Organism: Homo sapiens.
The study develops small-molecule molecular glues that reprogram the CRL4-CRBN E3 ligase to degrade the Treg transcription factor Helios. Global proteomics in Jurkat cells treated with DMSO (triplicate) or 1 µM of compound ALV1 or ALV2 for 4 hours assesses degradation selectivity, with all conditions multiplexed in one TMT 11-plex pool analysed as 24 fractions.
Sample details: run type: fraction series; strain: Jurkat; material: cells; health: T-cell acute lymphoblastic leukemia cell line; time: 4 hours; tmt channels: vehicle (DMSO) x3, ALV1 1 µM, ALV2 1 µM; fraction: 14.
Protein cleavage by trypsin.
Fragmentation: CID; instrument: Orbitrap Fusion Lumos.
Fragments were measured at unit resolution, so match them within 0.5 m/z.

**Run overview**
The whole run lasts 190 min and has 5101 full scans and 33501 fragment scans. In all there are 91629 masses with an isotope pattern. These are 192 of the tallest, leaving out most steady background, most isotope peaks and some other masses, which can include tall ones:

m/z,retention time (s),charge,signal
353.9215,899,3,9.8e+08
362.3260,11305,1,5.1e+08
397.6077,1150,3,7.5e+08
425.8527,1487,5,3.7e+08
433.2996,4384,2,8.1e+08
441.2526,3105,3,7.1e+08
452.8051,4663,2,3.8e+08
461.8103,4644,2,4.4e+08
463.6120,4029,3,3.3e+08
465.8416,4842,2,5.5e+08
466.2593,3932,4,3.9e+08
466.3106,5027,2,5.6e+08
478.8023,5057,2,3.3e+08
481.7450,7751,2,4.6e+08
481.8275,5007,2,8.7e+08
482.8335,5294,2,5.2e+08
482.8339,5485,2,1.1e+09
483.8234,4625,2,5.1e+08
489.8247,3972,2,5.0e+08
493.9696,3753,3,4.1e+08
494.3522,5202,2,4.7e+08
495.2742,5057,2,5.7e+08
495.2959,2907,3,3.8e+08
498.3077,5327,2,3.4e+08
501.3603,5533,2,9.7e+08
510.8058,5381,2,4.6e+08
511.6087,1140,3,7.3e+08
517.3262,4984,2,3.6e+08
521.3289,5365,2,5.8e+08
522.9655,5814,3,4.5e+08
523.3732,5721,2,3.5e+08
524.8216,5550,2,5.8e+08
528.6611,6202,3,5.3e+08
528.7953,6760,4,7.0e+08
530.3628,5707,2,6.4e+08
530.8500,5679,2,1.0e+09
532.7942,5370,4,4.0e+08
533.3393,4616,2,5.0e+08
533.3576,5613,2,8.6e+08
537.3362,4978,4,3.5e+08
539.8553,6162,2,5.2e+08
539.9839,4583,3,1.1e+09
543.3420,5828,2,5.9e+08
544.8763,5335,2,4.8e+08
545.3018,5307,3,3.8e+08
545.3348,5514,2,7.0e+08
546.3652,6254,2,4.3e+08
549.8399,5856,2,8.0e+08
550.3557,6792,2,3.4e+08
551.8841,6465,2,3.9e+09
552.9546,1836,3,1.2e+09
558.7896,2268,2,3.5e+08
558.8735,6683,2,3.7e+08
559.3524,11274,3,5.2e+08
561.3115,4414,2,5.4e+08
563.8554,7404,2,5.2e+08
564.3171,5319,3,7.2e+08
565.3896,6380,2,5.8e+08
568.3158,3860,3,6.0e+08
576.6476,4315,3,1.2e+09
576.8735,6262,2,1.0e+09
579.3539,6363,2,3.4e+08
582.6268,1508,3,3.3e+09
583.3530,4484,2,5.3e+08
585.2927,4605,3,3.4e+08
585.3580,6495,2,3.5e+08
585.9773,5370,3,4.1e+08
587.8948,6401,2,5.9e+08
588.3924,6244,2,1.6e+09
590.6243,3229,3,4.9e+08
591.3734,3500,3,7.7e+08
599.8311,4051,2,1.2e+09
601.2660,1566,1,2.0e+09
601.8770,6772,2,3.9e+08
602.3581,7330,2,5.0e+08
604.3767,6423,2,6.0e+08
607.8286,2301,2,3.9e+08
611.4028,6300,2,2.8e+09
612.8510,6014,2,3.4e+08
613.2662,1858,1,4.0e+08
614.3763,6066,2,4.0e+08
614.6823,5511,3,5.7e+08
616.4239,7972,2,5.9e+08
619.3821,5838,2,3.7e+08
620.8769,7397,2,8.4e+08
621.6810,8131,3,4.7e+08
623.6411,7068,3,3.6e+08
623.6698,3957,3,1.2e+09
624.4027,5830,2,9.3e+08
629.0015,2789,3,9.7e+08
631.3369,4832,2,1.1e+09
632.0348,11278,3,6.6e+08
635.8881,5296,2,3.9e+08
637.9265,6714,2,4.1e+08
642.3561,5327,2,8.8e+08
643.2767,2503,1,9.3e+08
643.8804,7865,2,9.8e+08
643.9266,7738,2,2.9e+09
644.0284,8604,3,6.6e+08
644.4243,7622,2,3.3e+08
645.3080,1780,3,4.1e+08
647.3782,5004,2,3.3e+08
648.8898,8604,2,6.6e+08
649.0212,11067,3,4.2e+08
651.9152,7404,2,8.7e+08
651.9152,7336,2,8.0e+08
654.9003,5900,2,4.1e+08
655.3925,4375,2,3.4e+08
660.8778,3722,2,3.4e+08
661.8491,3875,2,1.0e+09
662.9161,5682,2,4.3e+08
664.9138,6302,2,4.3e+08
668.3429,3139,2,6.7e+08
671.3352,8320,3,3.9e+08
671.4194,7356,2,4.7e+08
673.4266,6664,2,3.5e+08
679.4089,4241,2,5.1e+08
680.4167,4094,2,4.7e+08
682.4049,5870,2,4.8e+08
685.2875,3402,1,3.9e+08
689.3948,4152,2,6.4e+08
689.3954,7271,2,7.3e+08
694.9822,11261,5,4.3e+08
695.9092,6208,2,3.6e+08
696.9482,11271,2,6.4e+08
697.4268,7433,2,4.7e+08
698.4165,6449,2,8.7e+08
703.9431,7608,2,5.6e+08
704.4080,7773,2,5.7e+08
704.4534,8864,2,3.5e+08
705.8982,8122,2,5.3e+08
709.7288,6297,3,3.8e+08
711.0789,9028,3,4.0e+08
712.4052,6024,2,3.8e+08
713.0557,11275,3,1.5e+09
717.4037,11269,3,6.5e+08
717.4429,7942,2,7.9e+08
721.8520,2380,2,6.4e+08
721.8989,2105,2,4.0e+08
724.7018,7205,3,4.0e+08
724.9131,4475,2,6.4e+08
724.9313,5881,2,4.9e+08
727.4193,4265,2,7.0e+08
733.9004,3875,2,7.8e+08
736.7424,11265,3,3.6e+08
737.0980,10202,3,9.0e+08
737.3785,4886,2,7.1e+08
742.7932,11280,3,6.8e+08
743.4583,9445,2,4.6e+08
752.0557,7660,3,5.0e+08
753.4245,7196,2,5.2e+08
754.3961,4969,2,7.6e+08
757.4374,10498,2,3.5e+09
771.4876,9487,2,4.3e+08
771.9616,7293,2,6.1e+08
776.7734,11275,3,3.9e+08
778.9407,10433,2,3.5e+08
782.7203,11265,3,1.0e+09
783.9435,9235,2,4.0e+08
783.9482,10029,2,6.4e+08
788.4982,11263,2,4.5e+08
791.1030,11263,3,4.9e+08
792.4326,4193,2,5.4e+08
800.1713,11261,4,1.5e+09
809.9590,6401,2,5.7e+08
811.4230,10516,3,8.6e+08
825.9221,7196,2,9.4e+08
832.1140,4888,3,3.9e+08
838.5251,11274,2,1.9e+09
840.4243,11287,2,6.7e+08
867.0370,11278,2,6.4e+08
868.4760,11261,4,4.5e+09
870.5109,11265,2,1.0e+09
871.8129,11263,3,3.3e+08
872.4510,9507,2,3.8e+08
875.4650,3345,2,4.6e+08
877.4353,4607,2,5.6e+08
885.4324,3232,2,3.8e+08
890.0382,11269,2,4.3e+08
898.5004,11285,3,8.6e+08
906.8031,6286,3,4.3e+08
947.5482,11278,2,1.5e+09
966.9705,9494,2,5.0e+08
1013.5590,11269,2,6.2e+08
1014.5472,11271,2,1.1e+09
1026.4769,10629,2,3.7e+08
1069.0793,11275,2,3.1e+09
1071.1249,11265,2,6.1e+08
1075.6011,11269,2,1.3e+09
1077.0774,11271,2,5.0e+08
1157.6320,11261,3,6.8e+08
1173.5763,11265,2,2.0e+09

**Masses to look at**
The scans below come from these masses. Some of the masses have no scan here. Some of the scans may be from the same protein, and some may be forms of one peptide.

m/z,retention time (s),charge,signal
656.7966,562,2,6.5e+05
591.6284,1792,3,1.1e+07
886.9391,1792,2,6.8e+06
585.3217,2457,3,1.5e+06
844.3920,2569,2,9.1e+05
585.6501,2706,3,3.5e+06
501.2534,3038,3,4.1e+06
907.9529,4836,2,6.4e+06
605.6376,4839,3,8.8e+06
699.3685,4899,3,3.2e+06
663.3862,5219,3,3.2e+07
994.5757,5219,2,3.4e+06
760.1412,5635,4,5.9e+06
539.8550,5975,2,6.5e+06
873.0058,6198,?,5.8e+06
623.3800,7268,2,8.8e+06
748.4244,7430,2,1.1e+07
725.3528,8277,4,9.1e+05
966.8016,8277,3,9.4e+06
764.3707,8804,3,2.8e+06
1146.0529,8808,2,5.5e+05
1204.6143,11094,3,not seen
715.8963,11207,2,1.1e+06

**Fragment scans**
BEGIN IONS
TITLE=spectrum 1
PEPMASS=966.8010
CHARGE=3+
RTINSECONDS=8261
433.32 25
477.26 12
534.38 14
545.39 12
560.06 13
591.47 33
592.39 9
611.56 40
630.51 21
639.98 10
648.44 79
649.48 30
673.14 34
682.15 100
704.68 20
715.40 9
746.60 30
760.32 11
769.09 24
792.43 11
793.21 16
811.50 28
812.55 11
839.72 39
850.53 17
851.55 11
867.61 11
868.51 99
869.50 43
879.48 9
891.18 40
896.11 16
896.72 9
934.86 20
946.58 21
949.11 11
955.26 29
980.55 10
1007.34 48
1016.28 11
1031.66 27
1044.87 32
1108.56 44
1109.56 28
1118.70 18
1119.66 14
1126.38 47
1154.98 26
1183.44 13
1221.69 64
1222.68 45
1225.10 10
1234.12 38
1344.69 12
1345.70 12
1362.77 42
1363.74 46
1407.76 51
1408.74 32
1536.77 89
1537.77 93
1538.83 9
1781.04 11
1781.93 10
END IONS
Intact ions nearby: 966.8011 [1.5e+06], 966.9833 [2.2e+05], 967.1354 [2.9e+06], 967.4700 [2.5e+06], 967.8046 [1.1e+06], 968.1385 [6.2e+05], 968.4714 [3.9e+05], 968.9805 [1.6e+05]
Peak labels: 433.32 (y2); 534.38 (y3); 545.39 (b3); 560.06 (y9^2); 591.47 (y4); 592.39 (y4+i); 611.56 (b9^2); 630.51 (y5-18); 639.98 (b10^2); 648.44 (y5); 649.48 (y5+i); 682.15 (y11^2); 704.68 (b11^2); 746.60 (y12^2); 769.09 (b12^2); 792.43 (b5); 811.50 (y6); 812.55 (y6+i); 839.72 (y14^2); 850.53 (y7-18); 868.51 (y7); 869.50 (y7+i); 879.48 (b6); 891.18 (b14^2); 896.11 (y15^2); 934.86 (b15^2); 980.55 (b7); 1016.28 (b16^2); 1031.66 (y8); 1044.87 (b17^2); 1108.56 (b8); 1109.56 (b8+i); 1118.70 (y9); 1119.66 (y9+i); 1126.38 (b18^2); 1154.98 (b19^2); 1183.44 (b20^2); 1221.69 (b9); 1222.68 (b9+i); 1345.70 (y11-17); 1362.77 (y11); 1407.76 (b11); 1408.74 (b11+i); 1536.77 (b12); 1537.77 (b12+i); 1781.04 (b14); 1781.93 (b14+i)
Proposed sequence: (+229.16)-SLDSC(+57.02)STQLGEEPFSYGYGGTGK(+229.16), high
Source protein: Heterogeneous nuclear ribonucleoprotein U-like protein 1 (HNRNPUL1, Q9BUJ2)

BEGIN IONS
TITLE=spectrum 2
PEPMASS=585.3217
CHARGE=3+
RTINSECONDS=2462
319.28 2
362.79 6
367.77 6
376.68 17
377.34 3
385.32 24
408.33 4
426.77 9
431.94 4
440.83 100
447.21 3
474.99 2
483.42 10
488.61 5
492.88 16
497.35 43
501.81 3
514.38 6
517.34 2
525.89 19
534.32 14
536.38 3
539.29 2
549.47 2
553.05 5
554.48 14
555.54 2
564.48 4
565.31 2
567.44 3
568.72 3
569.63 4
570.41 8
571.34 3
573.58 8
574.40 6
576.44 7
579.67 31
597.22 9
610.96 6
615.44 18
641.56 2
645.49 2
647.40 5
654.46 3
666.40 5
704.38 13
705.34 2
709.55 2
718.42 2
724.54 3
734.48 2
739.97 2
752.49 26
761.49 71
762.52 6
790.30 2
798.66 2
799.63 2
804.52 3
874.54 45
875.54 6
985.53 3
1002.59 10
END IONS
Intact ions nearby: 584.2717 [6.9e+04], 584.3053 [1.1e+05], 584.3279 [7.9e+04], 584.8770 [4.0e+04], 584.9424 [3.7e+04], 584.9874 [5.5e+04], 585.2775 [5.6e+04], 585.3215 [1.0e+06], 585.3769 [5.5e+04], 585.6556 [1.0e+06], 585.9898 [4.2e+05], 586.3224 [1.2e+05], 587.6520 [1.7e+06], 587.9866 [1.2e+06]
Peak labels: 319.28 (y3); 376.68 (b5^2); 440.83 (b6^2); 447.21 (y4); 492.88 (y10-18^2); 497.35 (b7^2); 501.81 (y10^2); 514.38 (b3); 525.89 (b8^2); 534.32 (y5); 554.48 (b9^2); 570.41 (y11^2); 579.67 (precursor-18^3); 610.96 (b10^2); 615.44 (b4); 647.40 (y6); 654.46 (b11^2); 704.38 (y7); 705.34 (y7+i); 752.49 (b5); 761.49 (y8); 762.52 (y8+i); 874.54 (y9); 875.54 (y9+i); 1002.59 (y10)
Proposed sequence: (+229.16)-NGLTHQLGGLSQGSR, high
Source protein: NF-kappa-B-activating protein (NKAP, Q8N5F7)

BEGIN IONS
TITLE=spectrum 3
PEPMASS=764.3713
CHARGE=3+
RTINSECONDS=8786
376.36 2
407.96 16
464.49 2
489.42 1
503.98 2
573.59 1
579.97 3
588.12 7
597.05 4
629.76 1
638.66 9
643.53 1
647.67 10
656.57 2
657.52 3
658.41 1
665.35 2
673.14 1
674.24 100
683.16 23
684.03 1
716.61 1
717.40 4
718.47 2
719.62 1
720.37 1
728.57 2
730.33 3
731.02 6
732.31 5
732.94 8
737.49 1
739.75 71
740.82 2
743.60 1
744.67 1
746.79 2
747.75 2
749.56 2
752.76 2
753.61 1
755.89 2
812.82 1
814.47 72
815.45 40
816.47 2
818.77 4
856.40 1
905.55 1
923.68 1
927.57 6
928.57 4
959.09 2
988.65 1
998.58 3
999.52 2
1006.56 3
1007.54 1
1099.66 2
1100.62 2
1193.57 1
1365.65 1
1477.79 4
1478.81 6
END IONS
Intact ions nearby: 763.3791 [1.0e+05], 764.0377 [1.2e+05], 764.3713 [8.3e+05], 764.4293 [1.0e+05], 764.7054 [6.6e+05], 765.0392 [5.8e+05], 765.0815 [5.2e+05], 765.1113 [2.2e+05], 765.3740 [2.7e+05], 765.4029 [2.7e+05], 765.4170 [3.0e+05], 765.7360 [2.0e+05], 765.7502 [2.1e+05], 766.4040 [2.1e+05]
Peak labels: 407.96 (y7^2); 638.66 (b9-18^2); 647.67 (b9^2); 674.24 (b10-18^2); 683.16 (b10^2); 717.40 (y6); 718.47 (y6+i); 730.33 (b11-18^2); 739.75 (b11^2); 814.47 (y7); 815.45 (y7+i); 927.57 (y8); 928.57 (y8+i); 998.58 (y9); 1006.56 (b7); 1007.54 (b7+i); 1099.66 (y10); 1477.79 (b11)
Proposed sequence: (+229.16)-YDPDANTWTALPPMNEAR, high
Source protein: Gigaxonin (GAN, Q9H2C0)

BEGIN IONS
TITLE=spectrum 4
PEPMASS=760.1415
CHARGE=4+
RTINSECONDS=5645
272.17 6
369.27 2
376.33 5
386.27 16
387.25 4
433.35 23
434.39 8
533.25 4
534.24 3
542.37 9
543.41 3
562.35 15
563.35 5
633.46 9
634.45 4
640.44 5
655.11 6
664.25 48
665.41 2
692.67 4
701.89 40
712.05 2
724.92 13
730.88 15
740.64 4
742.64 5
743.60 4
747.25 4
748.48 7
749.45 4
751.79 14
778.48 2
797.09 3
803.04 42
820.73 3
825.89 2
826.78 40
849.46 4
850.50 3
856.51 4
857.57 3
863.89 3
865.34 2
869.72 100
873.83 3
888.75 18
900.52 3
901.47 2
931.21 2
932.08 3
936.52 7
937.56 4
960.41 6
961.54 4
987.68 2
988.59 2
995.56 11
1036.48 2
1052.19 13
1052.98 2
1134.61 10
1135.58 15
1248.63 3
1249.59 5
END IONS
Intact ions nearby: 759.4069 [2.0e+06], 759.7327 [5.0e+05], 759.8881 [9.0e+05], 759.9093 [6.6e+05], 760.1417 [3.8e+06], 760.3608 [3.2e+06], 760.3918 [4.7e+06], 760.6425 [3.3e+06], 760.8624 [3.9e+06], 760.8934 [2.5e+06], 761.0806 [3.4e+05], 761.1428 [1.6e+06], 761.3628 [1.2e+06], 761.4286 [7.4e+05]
Peak labels: 376.33 (y1); 433.35 (y2); 434.39 (y2+i); 562.35 (y3); 563.35 (y3+i); 633.46 (y4); 634.45 (y4+i); 748.48 (y5); 749.45 (y5+i); 849.46 (y6)
Proposed sequence: (+229.16)-GC(+57.02)ALADHLLHTQAQDGAISTDAEGK(+229.16), high
Source protein: Tripeptidyl-peptidase 2 (TPP2, P29144)

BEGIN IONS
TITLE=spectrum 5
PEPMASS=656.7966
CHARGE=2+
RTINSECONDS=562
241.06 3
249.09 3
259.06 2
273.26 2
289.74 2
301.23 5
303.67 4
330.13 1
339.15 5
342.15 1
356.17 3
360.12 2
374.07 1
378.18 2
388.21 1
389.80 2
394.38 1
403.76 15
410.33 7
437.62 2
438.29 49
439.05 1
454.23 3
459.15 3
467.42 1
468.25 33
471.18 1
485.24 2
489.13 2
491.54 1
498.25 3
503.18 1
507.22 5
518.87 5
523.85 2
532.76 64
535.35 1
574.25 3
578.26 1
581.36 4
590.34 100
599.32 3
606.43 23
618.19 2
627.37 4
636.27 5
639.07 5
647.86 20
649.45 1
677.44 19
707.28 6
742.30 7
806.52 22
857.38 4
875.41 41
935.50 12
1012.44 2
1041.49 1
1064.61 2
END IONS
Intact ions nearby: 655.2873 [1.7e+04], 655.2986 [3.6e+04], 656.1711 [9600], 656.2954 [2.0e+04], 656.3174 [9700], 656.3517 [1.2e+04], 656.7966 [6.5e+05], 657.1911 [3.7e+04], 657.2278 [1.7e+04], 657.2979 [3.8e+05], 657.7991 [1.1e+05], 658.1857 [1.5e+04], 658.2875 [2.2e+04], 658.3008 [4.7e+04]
Peak labels: 249.09 (y2); 301.23 (b1); 360.12 (y3-18); 378.18 (y3); 403.76 (b6^2); 410.33 (a2); 438.29 (b2); 468.25 (b7^2); 507.22 (y4); 532.76 (b8^2); 590.34 (b9^2); 606.43 (b4); 636.27 (y5); 647.86 (precursor-18^2); 677.44 (b5); 707.28 (y6); 806.52 (b6); 857.38 (y8-18); 875.41 (y8); 935.50 (b7); 1064.61 (b8)
Proposed sequence: (+229.16)-AHPAAEEEDD, high
Source protein: Ubiquinol-cytochrome c reductase complex assembly factor 4 (UQCC4, Q4G0I0)

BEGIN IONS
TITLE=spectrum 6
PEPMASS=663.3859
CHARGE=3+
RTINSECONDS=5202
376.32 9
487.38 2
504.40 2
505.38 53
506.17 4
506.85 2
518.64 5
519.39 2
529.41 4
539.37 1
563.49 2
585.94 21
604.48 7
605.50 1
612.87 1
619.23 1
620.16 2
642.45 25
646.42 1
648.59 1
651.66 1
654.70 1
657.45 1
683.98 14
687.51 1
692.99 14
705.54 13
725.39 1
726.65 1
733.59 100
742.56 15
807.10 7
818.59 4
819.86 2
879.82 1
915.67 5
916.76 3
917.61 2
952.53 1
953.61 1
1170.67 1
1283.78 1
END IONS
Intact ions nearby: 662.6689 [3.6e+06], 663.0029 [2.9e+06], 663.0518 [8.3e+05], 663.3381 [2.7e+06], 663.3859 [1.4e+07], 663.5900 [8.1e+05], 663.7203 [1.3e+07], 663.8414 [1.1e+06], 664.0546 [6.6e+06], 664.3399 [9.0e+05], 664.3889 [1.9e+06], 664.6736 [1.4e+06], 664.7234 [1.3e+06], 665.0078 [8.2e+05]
Peak labels: 376.32 (y1); 505.38 (y2); 529.41 (b7^2); 604.48 (y3); 605.50 (y3+i); 642.45 (b9^2); 683.98 (b10-18^2); 692.99 (b10^2); 705.54 (y4); 733.59 (b11-18^2); 742.56 (b11^2); 807.10 (b12^2); 818.59 (y5); 1170.67 (b8); 1283.78 (b9)
Proposed sequence: (+229.16)-SQVEQQQLITVEK(+229.16), fairly high
Source protein: ATPase family AAA domain-containing protein 2 (ATAD2, Q6PL18)

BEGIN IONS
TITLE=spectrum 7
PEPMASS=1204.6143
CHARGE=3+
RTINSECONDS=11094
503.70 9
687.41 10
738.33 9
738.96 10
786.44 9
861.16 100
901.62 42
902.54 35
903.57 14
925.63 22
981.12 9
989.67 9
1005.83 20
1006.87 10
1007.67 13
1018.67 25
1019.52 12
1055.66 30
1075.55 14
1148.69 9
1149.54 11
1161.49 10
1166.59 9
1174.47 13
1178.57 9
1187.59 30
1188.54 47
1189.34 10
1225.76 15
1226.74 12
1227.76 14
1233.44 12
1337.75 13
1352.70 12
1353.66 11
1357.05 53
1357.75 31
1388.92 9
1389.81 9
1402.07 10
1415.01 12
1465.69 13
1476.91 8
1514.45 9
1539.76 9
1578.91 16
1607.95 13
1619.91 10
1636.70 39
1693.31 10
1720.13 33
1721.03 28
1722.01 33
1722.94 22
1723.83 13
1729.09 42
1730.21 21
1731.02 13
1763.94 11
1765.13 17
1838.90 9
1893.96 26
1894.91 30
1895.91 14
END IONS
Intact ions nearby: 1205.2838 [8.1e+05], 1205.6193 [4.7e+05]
Peak labels: 503.70 (y6^2); 786.44 (b5); 901.62 (b6); 989.67 (y14^2); 1005.83 (y6); 1006.87 (y6+i); 1148.69 (b8); 1225.76 (y8); 1226.74 (y8+i); 1388.92 (y9); 1389.81 (y9+i); 1720.13 (y12); 1721.03 (y12+i); 1763.94 (b14)
Proposed sequence: (+229.16)-IGWSLDSC(+57.02)STQLGEEPFSYGYGGTGK(+229.16)K(+229.16), fairly high
Source protein: Heterogeneous nuclear ribonucleoprotein U-like protein 1 (HNRNPUL1, Q9BUJ2)

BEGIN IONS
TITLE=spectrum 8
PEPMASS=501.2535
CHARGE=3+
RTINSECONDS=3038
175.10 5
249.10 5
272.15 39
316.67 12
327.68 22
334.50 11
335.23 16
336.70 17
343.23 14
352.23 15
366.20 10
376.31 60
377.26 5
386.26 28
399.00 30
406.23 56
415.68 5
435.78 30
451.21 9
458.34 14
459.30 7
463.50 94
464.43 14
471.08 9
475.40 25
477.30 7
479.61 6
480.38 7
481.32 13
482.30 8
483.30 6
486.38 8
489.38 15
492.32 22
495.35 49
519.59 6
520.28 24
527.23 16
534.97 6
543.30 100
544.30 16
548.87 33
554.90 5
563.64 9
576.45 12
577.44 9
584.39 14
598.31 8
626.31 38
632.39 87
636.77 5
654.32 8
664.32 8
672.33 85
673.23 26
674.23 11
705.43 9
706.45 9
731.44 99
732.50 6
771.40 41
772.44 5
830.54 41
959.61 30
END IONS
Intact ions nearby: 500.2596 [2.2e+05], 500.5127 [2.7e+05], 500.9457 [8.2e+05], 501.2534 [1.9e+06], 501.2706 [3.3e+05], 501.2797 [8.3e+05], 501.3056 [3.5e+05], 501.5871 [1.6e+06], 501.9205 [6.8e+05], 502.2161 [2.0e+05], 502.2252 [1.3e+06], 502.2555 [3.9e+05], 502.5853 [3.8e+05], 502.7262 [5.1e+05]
Peak labels: 175.10 (y1); 272.15 (y4^2); 335.23 (y2); 336.70 (y5^2); 343.23 (b1); 386.26 (y6^2); 406.23 (y3); 435.78 (y7^2); 475.40 (a2); 480.38 (b6^2); 495.35 (precursor-18^3); 543.30 (y4); 544.30 (y4+i); 548.87 (b7^2); 584.39 (b8^2); 632.39 (b3); 654.32 (y5-18); 664.32 (b9^2); 672.33 (y5); 673.23 (y5+i); 731.44 (b4); 732.50 (b4+i); 771.40 (y6); 772.44 (y6+i); 830.54 (b5); 959.61 (b6)
Proposed sequence: (+229.16)-LC(+57.02)EVVEHAC(+57.02)R, high
Source protein: T-cell differentiation antigen CD6 (CD6, P30203)

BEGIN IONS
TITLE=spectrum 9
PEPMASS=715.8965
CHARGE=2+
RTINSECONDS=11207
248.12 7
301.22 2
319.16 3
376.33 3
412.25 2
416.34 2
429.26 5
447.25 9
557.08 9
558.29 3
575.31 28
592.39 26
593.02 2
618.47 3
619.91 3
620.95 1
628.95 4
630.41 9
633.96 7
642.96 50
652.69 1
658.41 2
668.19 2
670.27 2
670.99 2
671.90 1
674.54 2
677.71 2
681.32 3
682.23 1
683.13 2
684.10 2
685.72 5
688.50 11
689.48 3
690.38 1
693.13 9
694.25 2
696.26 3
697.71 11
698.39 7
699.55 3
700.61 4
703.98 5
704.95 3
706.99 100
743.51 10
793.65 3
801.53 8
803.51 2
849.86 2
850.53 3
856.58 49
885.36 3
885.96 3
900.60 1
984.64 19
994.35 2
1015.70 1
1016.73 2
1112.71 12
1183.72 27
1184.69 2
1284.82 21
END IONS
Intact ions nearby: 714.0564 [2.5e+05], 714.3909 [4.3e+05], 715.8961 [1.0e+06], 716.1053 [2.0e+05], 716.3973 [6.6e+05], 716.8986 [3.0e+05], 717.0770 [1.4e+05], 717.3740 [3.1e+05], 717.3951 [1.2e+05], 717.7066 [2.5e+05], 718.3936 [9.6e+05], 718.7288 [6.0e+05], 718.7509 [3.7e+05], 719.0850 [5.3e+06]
Peak labels: 248.12 (y2); 301.22 (y3-18); 319.16 (y3); 416.34 (b1); 429.26 (y4-18); 447.25 (y4); 575.31 (y5); 630.41 (b3); 688.50 (y6); 689.48 (y6+i); 706.99 (precursor-18^2); 743.51 (b4); 801.53 (y7); 856.58 (b5); 984.64 (b6); 1112.71 (b7); 1183.72 (b8); 1184.69 (b8+i); 1284.82 (b9)
Proposed sequence: (+229.16)-WDVLIQQATQ, high
Source protein: Heterogeneous nuclear ribonucleoprotein U-like protein 1 (HNRNPUL1, Q9BUJ2)

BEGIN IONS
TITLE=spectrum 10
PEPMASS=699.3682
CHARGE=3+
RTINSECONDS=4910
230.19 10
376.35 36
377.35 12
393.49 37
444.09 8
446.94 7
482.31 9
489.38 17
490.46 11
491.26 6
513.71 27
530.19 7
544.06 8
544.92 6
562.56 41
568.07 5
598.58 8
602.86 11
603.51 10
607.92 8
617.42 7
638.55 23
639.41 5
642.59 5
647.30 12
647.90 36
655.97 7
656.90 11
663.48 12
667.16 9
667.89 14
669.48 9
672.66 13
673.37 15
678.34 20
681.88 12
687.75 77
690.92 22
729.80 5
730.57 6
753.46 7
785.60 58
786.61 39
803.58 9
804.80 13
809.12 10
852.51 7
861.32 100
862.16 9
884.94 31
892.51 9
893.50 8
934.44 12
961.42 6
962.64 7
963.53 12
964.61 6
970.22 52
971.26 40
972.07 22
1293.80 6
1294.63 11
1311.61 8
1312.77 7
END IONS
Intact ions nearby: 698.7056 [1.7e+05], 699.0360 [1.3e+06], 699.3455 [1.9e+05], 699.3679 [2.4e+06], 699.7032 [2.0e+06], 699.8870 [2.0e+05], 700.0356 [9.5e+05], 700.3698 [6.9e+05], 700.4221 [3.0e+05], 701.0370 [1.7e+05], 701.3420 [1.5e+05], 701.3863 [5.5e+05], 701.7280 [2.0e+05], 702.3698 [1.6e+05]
Peak labels: 376.35 (y1); 377.35 (y1+i); 393.49 (y5^2); 444.09 (y6^2); 482.31 (b7^2); 489.38 (y2); 513.71 (b8-98^2); 562.56 (b8^2); 602.86 (y9^2); 617.42 (y3); 647.30 (b10-18^2); 655.97 (b11-98^2); 667.16 (precursor-98^3); 678.34 (b4-18); 785.60 (y5); 804.80 (b13^2); 861.32 (b14^2); 892.51 (b6); 963.53 (b7); 964.61 (b7+i); 1311.61 (b10); 1312.77 (b10+i)
Proposed sequence: (+229.16)-T(+79.97)PSTPVAC(+57.02)STPAQLK(+229.16), low; else (+229.16)-TPS(+79.97)TPVAC(+57.02)STPAQLK(+229.16), very low; else (+229.16)-TPST(+79.97)PVAC(+57.02)STPAQLK(+229.16), very low
Source protein: ATPase family AAA domain-containing protein 2 (ATAD2, Q6PL18)

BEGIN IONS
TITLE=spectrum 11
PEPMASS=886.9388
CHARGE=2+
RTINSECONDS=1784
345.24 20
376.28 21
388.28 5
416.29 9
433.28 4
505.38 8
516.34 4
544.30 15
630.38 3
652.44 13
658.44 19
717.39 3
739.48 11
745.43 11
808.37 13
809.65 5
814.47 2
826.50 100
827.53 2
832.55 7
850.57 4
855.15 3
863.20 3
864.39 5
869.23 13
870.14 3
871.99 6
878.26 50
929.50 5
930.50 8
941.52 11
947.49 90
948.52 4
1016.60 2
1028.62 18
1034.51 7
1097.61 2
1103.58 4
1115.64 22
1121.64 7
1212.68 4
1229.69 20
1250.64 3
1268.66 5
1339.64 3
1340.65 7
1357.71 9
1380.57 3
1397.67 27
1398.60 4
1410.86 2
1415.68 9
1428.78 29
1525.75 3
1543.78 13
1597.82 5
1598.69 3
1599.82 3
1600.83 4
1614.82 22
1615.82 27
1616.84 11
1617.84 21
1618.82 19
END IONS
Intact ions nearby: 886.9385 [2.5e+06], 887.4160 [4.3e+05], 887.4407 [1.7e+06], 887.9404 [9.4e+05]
Peak labels: 345.24 (b1); 376.28 (y1); 388.28 (a2); 416.29 (b2); 505.38 (y2); 516.34 (a3); 544.30 (b3); 630.38 (a4); 652.44 (y3); 658.44 (b4); 717.39 (a5); 739.48 (y4); 745.43 (b5); 814.47 (b6-18); 826.50 (y5); 827.53 (y5+i); 832.55 (b6); 878.26 (precursor-18^2); 929.50 (b7-18); 930.50 (b7-17); 941.52 (y6); 947.49 (b7); 948.52 (b7+i); 1016.60 (b8-18); 1028.62 (y7); 1034.51 (b8); 1097.61 (y8-18); 1103.58 (b9-18); 1115.64 (y8); 1121.64 (b9); 1212.68 (y9-17); 1229.69 (y9); 1250.64 (b10-18); 1268.66 (b10); 1339.64 (y10-18); 1340.65 (y10-17); 1357.71 (y10); 1380.57 (b11-17); 1397.67 (b11); 1398.60 (b11+i); 1410.86 (y11-18); 1428.78 (y11)
Proposed sequence: (+229.16)-DAQNSSDSSFEK(+229.16), high
Source protein: ATPase family AAA domain-containing protein 2 (ATAD2, Q6PL18)

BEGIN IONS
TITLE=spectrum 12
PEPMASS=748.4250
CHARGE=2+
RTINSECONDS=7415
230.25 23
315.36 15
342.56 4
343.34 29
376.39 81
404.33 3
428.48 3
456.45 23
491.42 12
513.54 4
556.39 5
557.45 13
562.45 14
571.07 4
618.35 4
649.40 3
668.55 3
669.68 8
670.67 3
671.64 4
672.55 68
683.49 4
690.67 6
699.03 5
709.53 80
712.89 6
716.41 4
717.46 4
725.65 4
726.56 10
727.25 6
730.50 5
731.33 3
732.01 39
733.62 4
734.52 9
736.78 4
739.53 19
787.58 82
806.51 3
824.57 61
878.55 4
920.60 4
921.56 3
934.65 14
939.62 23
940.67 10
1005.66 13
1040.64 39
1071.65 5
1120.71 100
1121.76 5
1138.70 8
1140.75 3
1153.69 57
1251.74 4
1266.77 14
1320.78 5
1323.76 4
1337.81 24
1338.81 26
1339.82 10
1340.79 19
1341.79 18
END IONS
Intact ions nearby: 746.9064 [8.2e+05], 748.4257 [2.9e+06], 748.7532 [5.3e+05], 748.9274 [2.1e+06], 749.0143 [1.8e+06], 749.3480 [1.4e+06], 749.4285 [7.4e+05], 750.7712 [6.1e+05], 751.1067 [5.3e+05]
Peak labels: 315.36 (a1); 343.34 (b1); 376.39 (y1); 428.48 (a2); 456.45 (b2); 491.42 (y2); 557.45 (b3); 562.45 (y3); 672.55 (b4); 709.53 (y4); 739.53 (precursor-18^2); 787.58 (b5); 806.51 (y5-18); 824.57 (y5); 934.65 (b6); 939.62 (y6); 940.67 (y6+i); 1005.66 (b7); 1040.64 (y7); 1120.71 (b8); 1121.76 (b8+i); 1153.69 (y8)
Proposed sequence: (+229.16)-ILTDDFADK(+229.16), high
Source protein: Histone-lysine N-methyltransferase SETDB1 (SETDB1, Q15047)

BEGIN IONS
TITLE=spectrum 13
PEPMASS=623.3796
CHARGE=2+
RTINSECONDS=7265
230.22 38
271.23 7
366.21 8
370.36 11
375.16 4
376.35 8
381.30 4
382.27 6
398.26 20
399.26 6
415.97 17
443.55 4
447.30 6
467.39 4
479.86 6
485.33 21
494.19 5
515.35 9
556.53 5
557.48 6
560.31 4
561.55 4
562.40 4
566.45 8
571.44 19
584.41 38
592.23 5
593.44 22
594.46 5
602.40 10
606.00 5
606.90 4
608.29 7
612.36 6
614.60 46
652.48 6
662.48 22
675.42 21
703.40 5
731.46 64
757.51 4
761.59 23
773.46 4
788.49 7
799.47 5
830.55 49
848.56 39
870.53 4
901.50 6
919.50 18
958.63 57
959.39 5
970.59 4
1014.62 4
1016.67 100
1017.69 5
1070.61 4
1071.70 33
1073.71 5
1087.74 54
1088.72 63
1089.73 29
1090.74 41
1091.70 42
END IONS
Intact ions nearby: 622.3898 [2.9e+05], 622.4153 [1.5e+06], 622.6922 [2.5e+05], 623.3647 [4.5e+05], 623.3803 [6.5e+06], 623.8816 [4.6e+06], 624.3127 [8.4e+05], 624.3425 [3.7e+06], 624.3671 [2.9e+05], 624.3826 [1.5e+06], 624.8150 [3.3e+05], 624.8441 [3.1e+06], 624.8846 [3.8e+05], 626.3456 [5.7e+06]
Peak labels: no assignments
Proposed sequence: none found

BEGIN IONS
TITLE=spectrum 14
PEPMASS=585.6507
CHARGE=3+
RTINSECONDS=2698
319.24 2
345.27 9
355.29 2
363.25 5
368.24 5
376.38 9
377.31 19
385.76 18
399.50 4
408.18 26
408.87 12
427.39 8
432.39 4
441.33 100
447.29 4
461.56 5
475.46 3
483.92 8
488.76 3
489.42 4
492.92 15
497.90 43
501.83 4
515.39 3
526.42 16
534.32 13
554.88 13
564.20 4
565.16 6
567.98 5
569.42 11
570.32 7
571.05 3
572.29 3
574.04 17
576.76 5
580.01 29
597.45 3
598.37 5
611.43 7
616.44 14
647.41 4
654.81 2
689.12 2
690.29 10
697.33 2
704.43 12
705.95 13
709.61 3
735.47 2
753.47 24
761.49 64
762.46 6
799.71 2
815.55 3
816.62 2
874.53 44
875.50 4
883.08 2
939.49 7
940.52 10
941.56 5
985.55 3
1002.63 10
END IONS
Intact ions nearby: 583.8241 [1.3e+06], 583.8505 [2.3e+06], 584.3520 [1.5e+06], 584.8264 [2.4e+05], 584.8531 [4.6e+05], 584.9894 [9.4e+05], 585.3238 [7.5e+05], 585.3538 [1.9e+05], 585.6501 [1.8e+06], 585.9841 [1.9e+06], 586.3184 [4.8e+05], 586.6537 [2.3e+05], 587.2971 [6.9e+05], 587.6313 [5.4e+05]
Relative to scan 2, this peptide measures about 0.99 Da heavier. Recurring here: scan 2's y4, y5, y6, y7, y8, y9, y10 and y10^2.
Peak labels: 319.24 (y3); 345.27 (b1); 377.31 (b5^2); 441.33 (b6^2); 447.29 (y4); 492.92 (y10-18^2); 497.90 (b7^2); 501.83 (y10^2); 515.39 (b3); 526.42 (b8^2); 534.32 (y5); 554.88 (b9^2); 580.01 (precursor-18^3); 598.37 (b4-18); 611.43 (b10^2); 616.44 (b4); 647.41 (y6); 704.43 (y7); 705.95 (y14^2); 735.47 (b5-18); 753.47 (b5); 761.49 (y8); 762.46 (y8+i); 874.53 (y9); 875.50 (y9+i); 1002.63 (y10)
Proposed sequence: (+229.16)-N(+0.98)GLTHQLGGLSQGSR, high
Source protein: NF-kappa-B-activating protein (NKAP, Q8N5F7)

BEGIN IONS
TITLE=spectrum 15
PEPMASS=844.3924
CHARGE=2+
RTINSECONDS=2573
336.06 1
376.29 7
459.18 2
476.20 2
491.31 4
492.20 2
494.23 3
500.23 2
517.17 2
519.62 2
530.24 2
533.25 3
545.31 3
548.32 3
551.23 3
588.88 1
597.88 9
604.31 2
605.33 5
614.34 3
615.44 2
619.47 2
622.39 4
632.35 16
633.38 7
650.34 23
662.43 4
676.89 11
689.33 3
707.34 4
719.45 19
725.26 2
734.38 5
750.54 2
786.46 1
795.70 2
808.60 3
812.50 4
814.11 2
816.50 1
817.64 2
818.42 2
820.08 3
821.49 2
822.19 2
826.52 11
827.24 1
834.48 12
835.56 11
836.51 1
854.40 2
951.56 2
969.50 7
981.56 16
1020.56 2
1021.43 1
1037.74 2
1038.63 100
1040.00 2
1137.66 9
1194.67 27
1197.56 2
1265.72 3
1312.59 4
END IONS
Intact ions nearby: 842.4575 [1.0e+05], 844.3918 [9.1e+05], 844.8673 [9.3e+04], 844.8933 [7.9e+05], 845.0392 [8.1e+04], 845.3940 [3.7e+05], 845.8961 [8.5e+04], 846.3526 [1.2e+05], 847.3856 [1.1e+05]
Peak labels: 376.29 (y1); 476.20 (b5-18); 491.31 (y2); 492.20 (y2+i); 494.23 (b5); 533.25 (b6-18); 551.23 (b6); 597.88 (y10^2); 605.33 (y3); 622.39 (a7); 632.35 (b7-18); 650.34 (b7); 662.43 (y4); 676.89 (y12^2); 689.33 (b8-18); 707.34 (b8); 719.45 (y5); 734.38 (y13^2); 826.52 (a9); 834.48 (y6); 854.40 (b9); 951.56 (b10-18); 969.50 (b10); 981.56 (y7); 1020.56 (y8-18); 1021.43 (y8-18+i); 1038.63 (y8); 1137.66 (y9); 1194.67 (y10); 1197.56 (b13); 1265.72 (y11); 1312.59 (b14)
Proposed sequence: GYDSAGVGFDGGNDK(+229.16), high
Source protein: Glutamine--fructose-6-phosphate aminotransferase [isomerizing] 1 (GFPT1, Q06210)

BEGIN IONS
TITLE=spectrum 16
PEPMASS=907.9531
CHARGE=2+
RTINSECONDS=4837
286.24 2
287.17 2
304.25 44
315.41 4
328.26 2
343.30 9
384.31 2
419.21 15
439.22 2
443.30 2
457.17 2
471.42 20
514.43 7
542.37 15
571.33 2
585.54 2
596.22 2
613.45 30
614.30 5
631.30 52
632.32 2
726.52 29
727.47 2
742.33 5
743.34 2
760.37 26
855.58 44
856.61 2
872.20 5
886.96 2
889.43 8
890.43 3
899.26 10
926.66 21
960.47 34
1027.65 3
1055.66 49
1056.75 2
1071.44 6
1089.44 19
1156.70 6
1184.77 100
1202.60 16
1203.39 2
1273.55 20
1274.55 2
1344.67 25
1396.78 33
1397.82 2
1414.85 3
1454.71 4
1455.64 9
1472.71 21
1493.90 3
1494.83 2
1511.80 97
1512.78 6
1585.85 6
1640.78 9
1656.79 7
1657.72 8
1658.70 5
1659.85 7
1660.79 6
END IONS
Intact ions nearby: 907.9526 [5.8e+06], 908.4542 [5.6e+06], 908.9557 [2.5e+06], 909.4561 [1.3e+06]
Peak labels: 286.24 (y2-18); 287.17 (y2-17); 304.25 (y2); 315.41 (a1); 343.30 (b1); 419.21 (y3); 443.30 (a2); 471.42 (b2); 514.43 (a3); 542.37 (b3); 613.45 (b4); 631.30 (y5); 632.32 (y5+i); 726.52 (b5); 727.47 (b5+i); 742.33 (y6-18); 760.37 (y6); 855.58 (b6); 856.61 (b6+i); 889.43 (y7); 890.43 (y7+i); 899.26 (precursor-18^2); 926.66 (b7); 960.47 (y8); 1027.65 (a8); 1055.66 (b8); 1056.75 (b8+i); 1071.44 (y9-18); 1089.44 (y9); 1156.70 (a9); 1184.77 (b9); 1202.60 (y10); 1273.55 (y11); 1274.55 (y11+i); 1344.67 (y12); 1396.78 (b11); 1397.82 (b11+i); 1454.71 (y13-18); 1455.64 (y13-17); 1472.71 (y13); 1493.90 (b12-18); 1511.80 (b12); 1512.78 (b12+i); 1640.78 (b13)
Proposed sequence: (+229.16)-LQAALEAEEPDDER, high
Source protein: Heterogeneous nuclear ribonucleoprotein U-like protein 1 (HNRNPUL1, Q9BUJ2)

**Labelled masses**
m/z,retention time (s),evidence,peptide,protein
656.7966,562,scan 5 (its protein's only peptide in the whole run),(+229.16)-AHPAAEEEDD,UQCC4 (rests on one peptide)
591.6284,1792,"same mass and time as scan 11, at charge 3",(+229.16)-DAQNSSDSSFEK(+229.16),ATAD2
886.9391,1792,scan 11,(+229.16)-DAQNSSDSSFEK(+229.16),ATAD2
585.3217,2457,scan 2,(+229.16)-NGLTHQLGGLSQGSR,NKAP
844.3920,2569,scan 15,GYDSAGVGFDGGNDK(+229.16),GFPT1
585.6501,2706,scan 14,(+229.16)-N(+0.98)GLTHQLGGLSQGSR,NKAP
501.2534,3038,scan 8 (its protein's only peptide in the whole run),(+229.16)-LC(+57.02)EVVEHAC(+57.02)R,CD6 (rests on one peptide)
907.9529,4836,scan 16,(+229.16)-LQAALEAEEPDDER,HNRNPUL1
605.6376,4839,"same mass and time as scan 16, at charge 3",(+229.16)-LQAALEAEEPDDER,HNRNPUL1
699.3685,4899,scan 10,(+229.16)-T(+79.97)PSTPVAC(+57.02)STPAQLK(+229.16) (site uncertain),ATAD2
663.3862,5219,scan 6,(+229.16)-SQVEQQQLITVEK(+229.16),ATAD2
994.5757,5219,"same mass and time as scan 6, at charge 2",(+229.16)-SQVEQQQLITVEK(+229.16),ATAD2
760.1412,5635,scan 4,(+229.16)-GC(+57.02)ALADHLLHTQAQDGAISTDAEGK(+229.16),TPP2
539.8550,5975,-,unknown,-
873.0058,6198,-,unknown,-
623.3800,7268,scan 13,unknown,-
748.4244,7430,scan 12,(+229.16)-ILTDDFADK(+229.16),SETDB1
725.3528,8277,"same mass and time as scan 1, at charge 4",(+229.16)-SLDSC(+57.02)STQLGEEPFSYGYGGTGK(+229.16),HNRNPUL1
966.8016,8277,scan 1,(+229.16)-SLDSC(+57.02)STQLGEEPFSYGYGGTGK(+229.16),HNRNPUL1
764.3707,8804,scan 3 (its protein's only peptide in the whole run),(+229.16)-YDPDANTWTALPPMNEAR,GAN (rests on one peptide)
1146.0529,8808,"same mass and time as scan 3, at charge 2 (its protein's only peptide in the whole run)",(+229.16)-YDPDANTWTALPPMNEAR,GAN (rests on one peptide)
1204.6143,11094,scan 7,(+229.16)-IGWSLDSC(+57.02)STQLGEEPFSYGYGGTGK(+229.16)K(+229.16),HNRNPUL1
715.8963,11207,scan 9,(+229.16)-WDVLIQQATQ,HNRNPUL1

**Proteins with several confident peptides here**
- Scans 1, 7, 9 and 16: 4 peptides of Heterogeneous nuclear ribonucleoprotein U-like protein 1 (HNRNPUL1, Q9BUJ2). These scans cover residues 33-46, 284-310 and 477-486 of its 856 residues.
- Scans 6, 10 and 11: 3 peptides of ATPase family AAA domain-containing protein 2 (ATAD2, Q6PL18). These scans cover residues 80-91, 1149-1163 and 1302-1314 of its 1390 residues.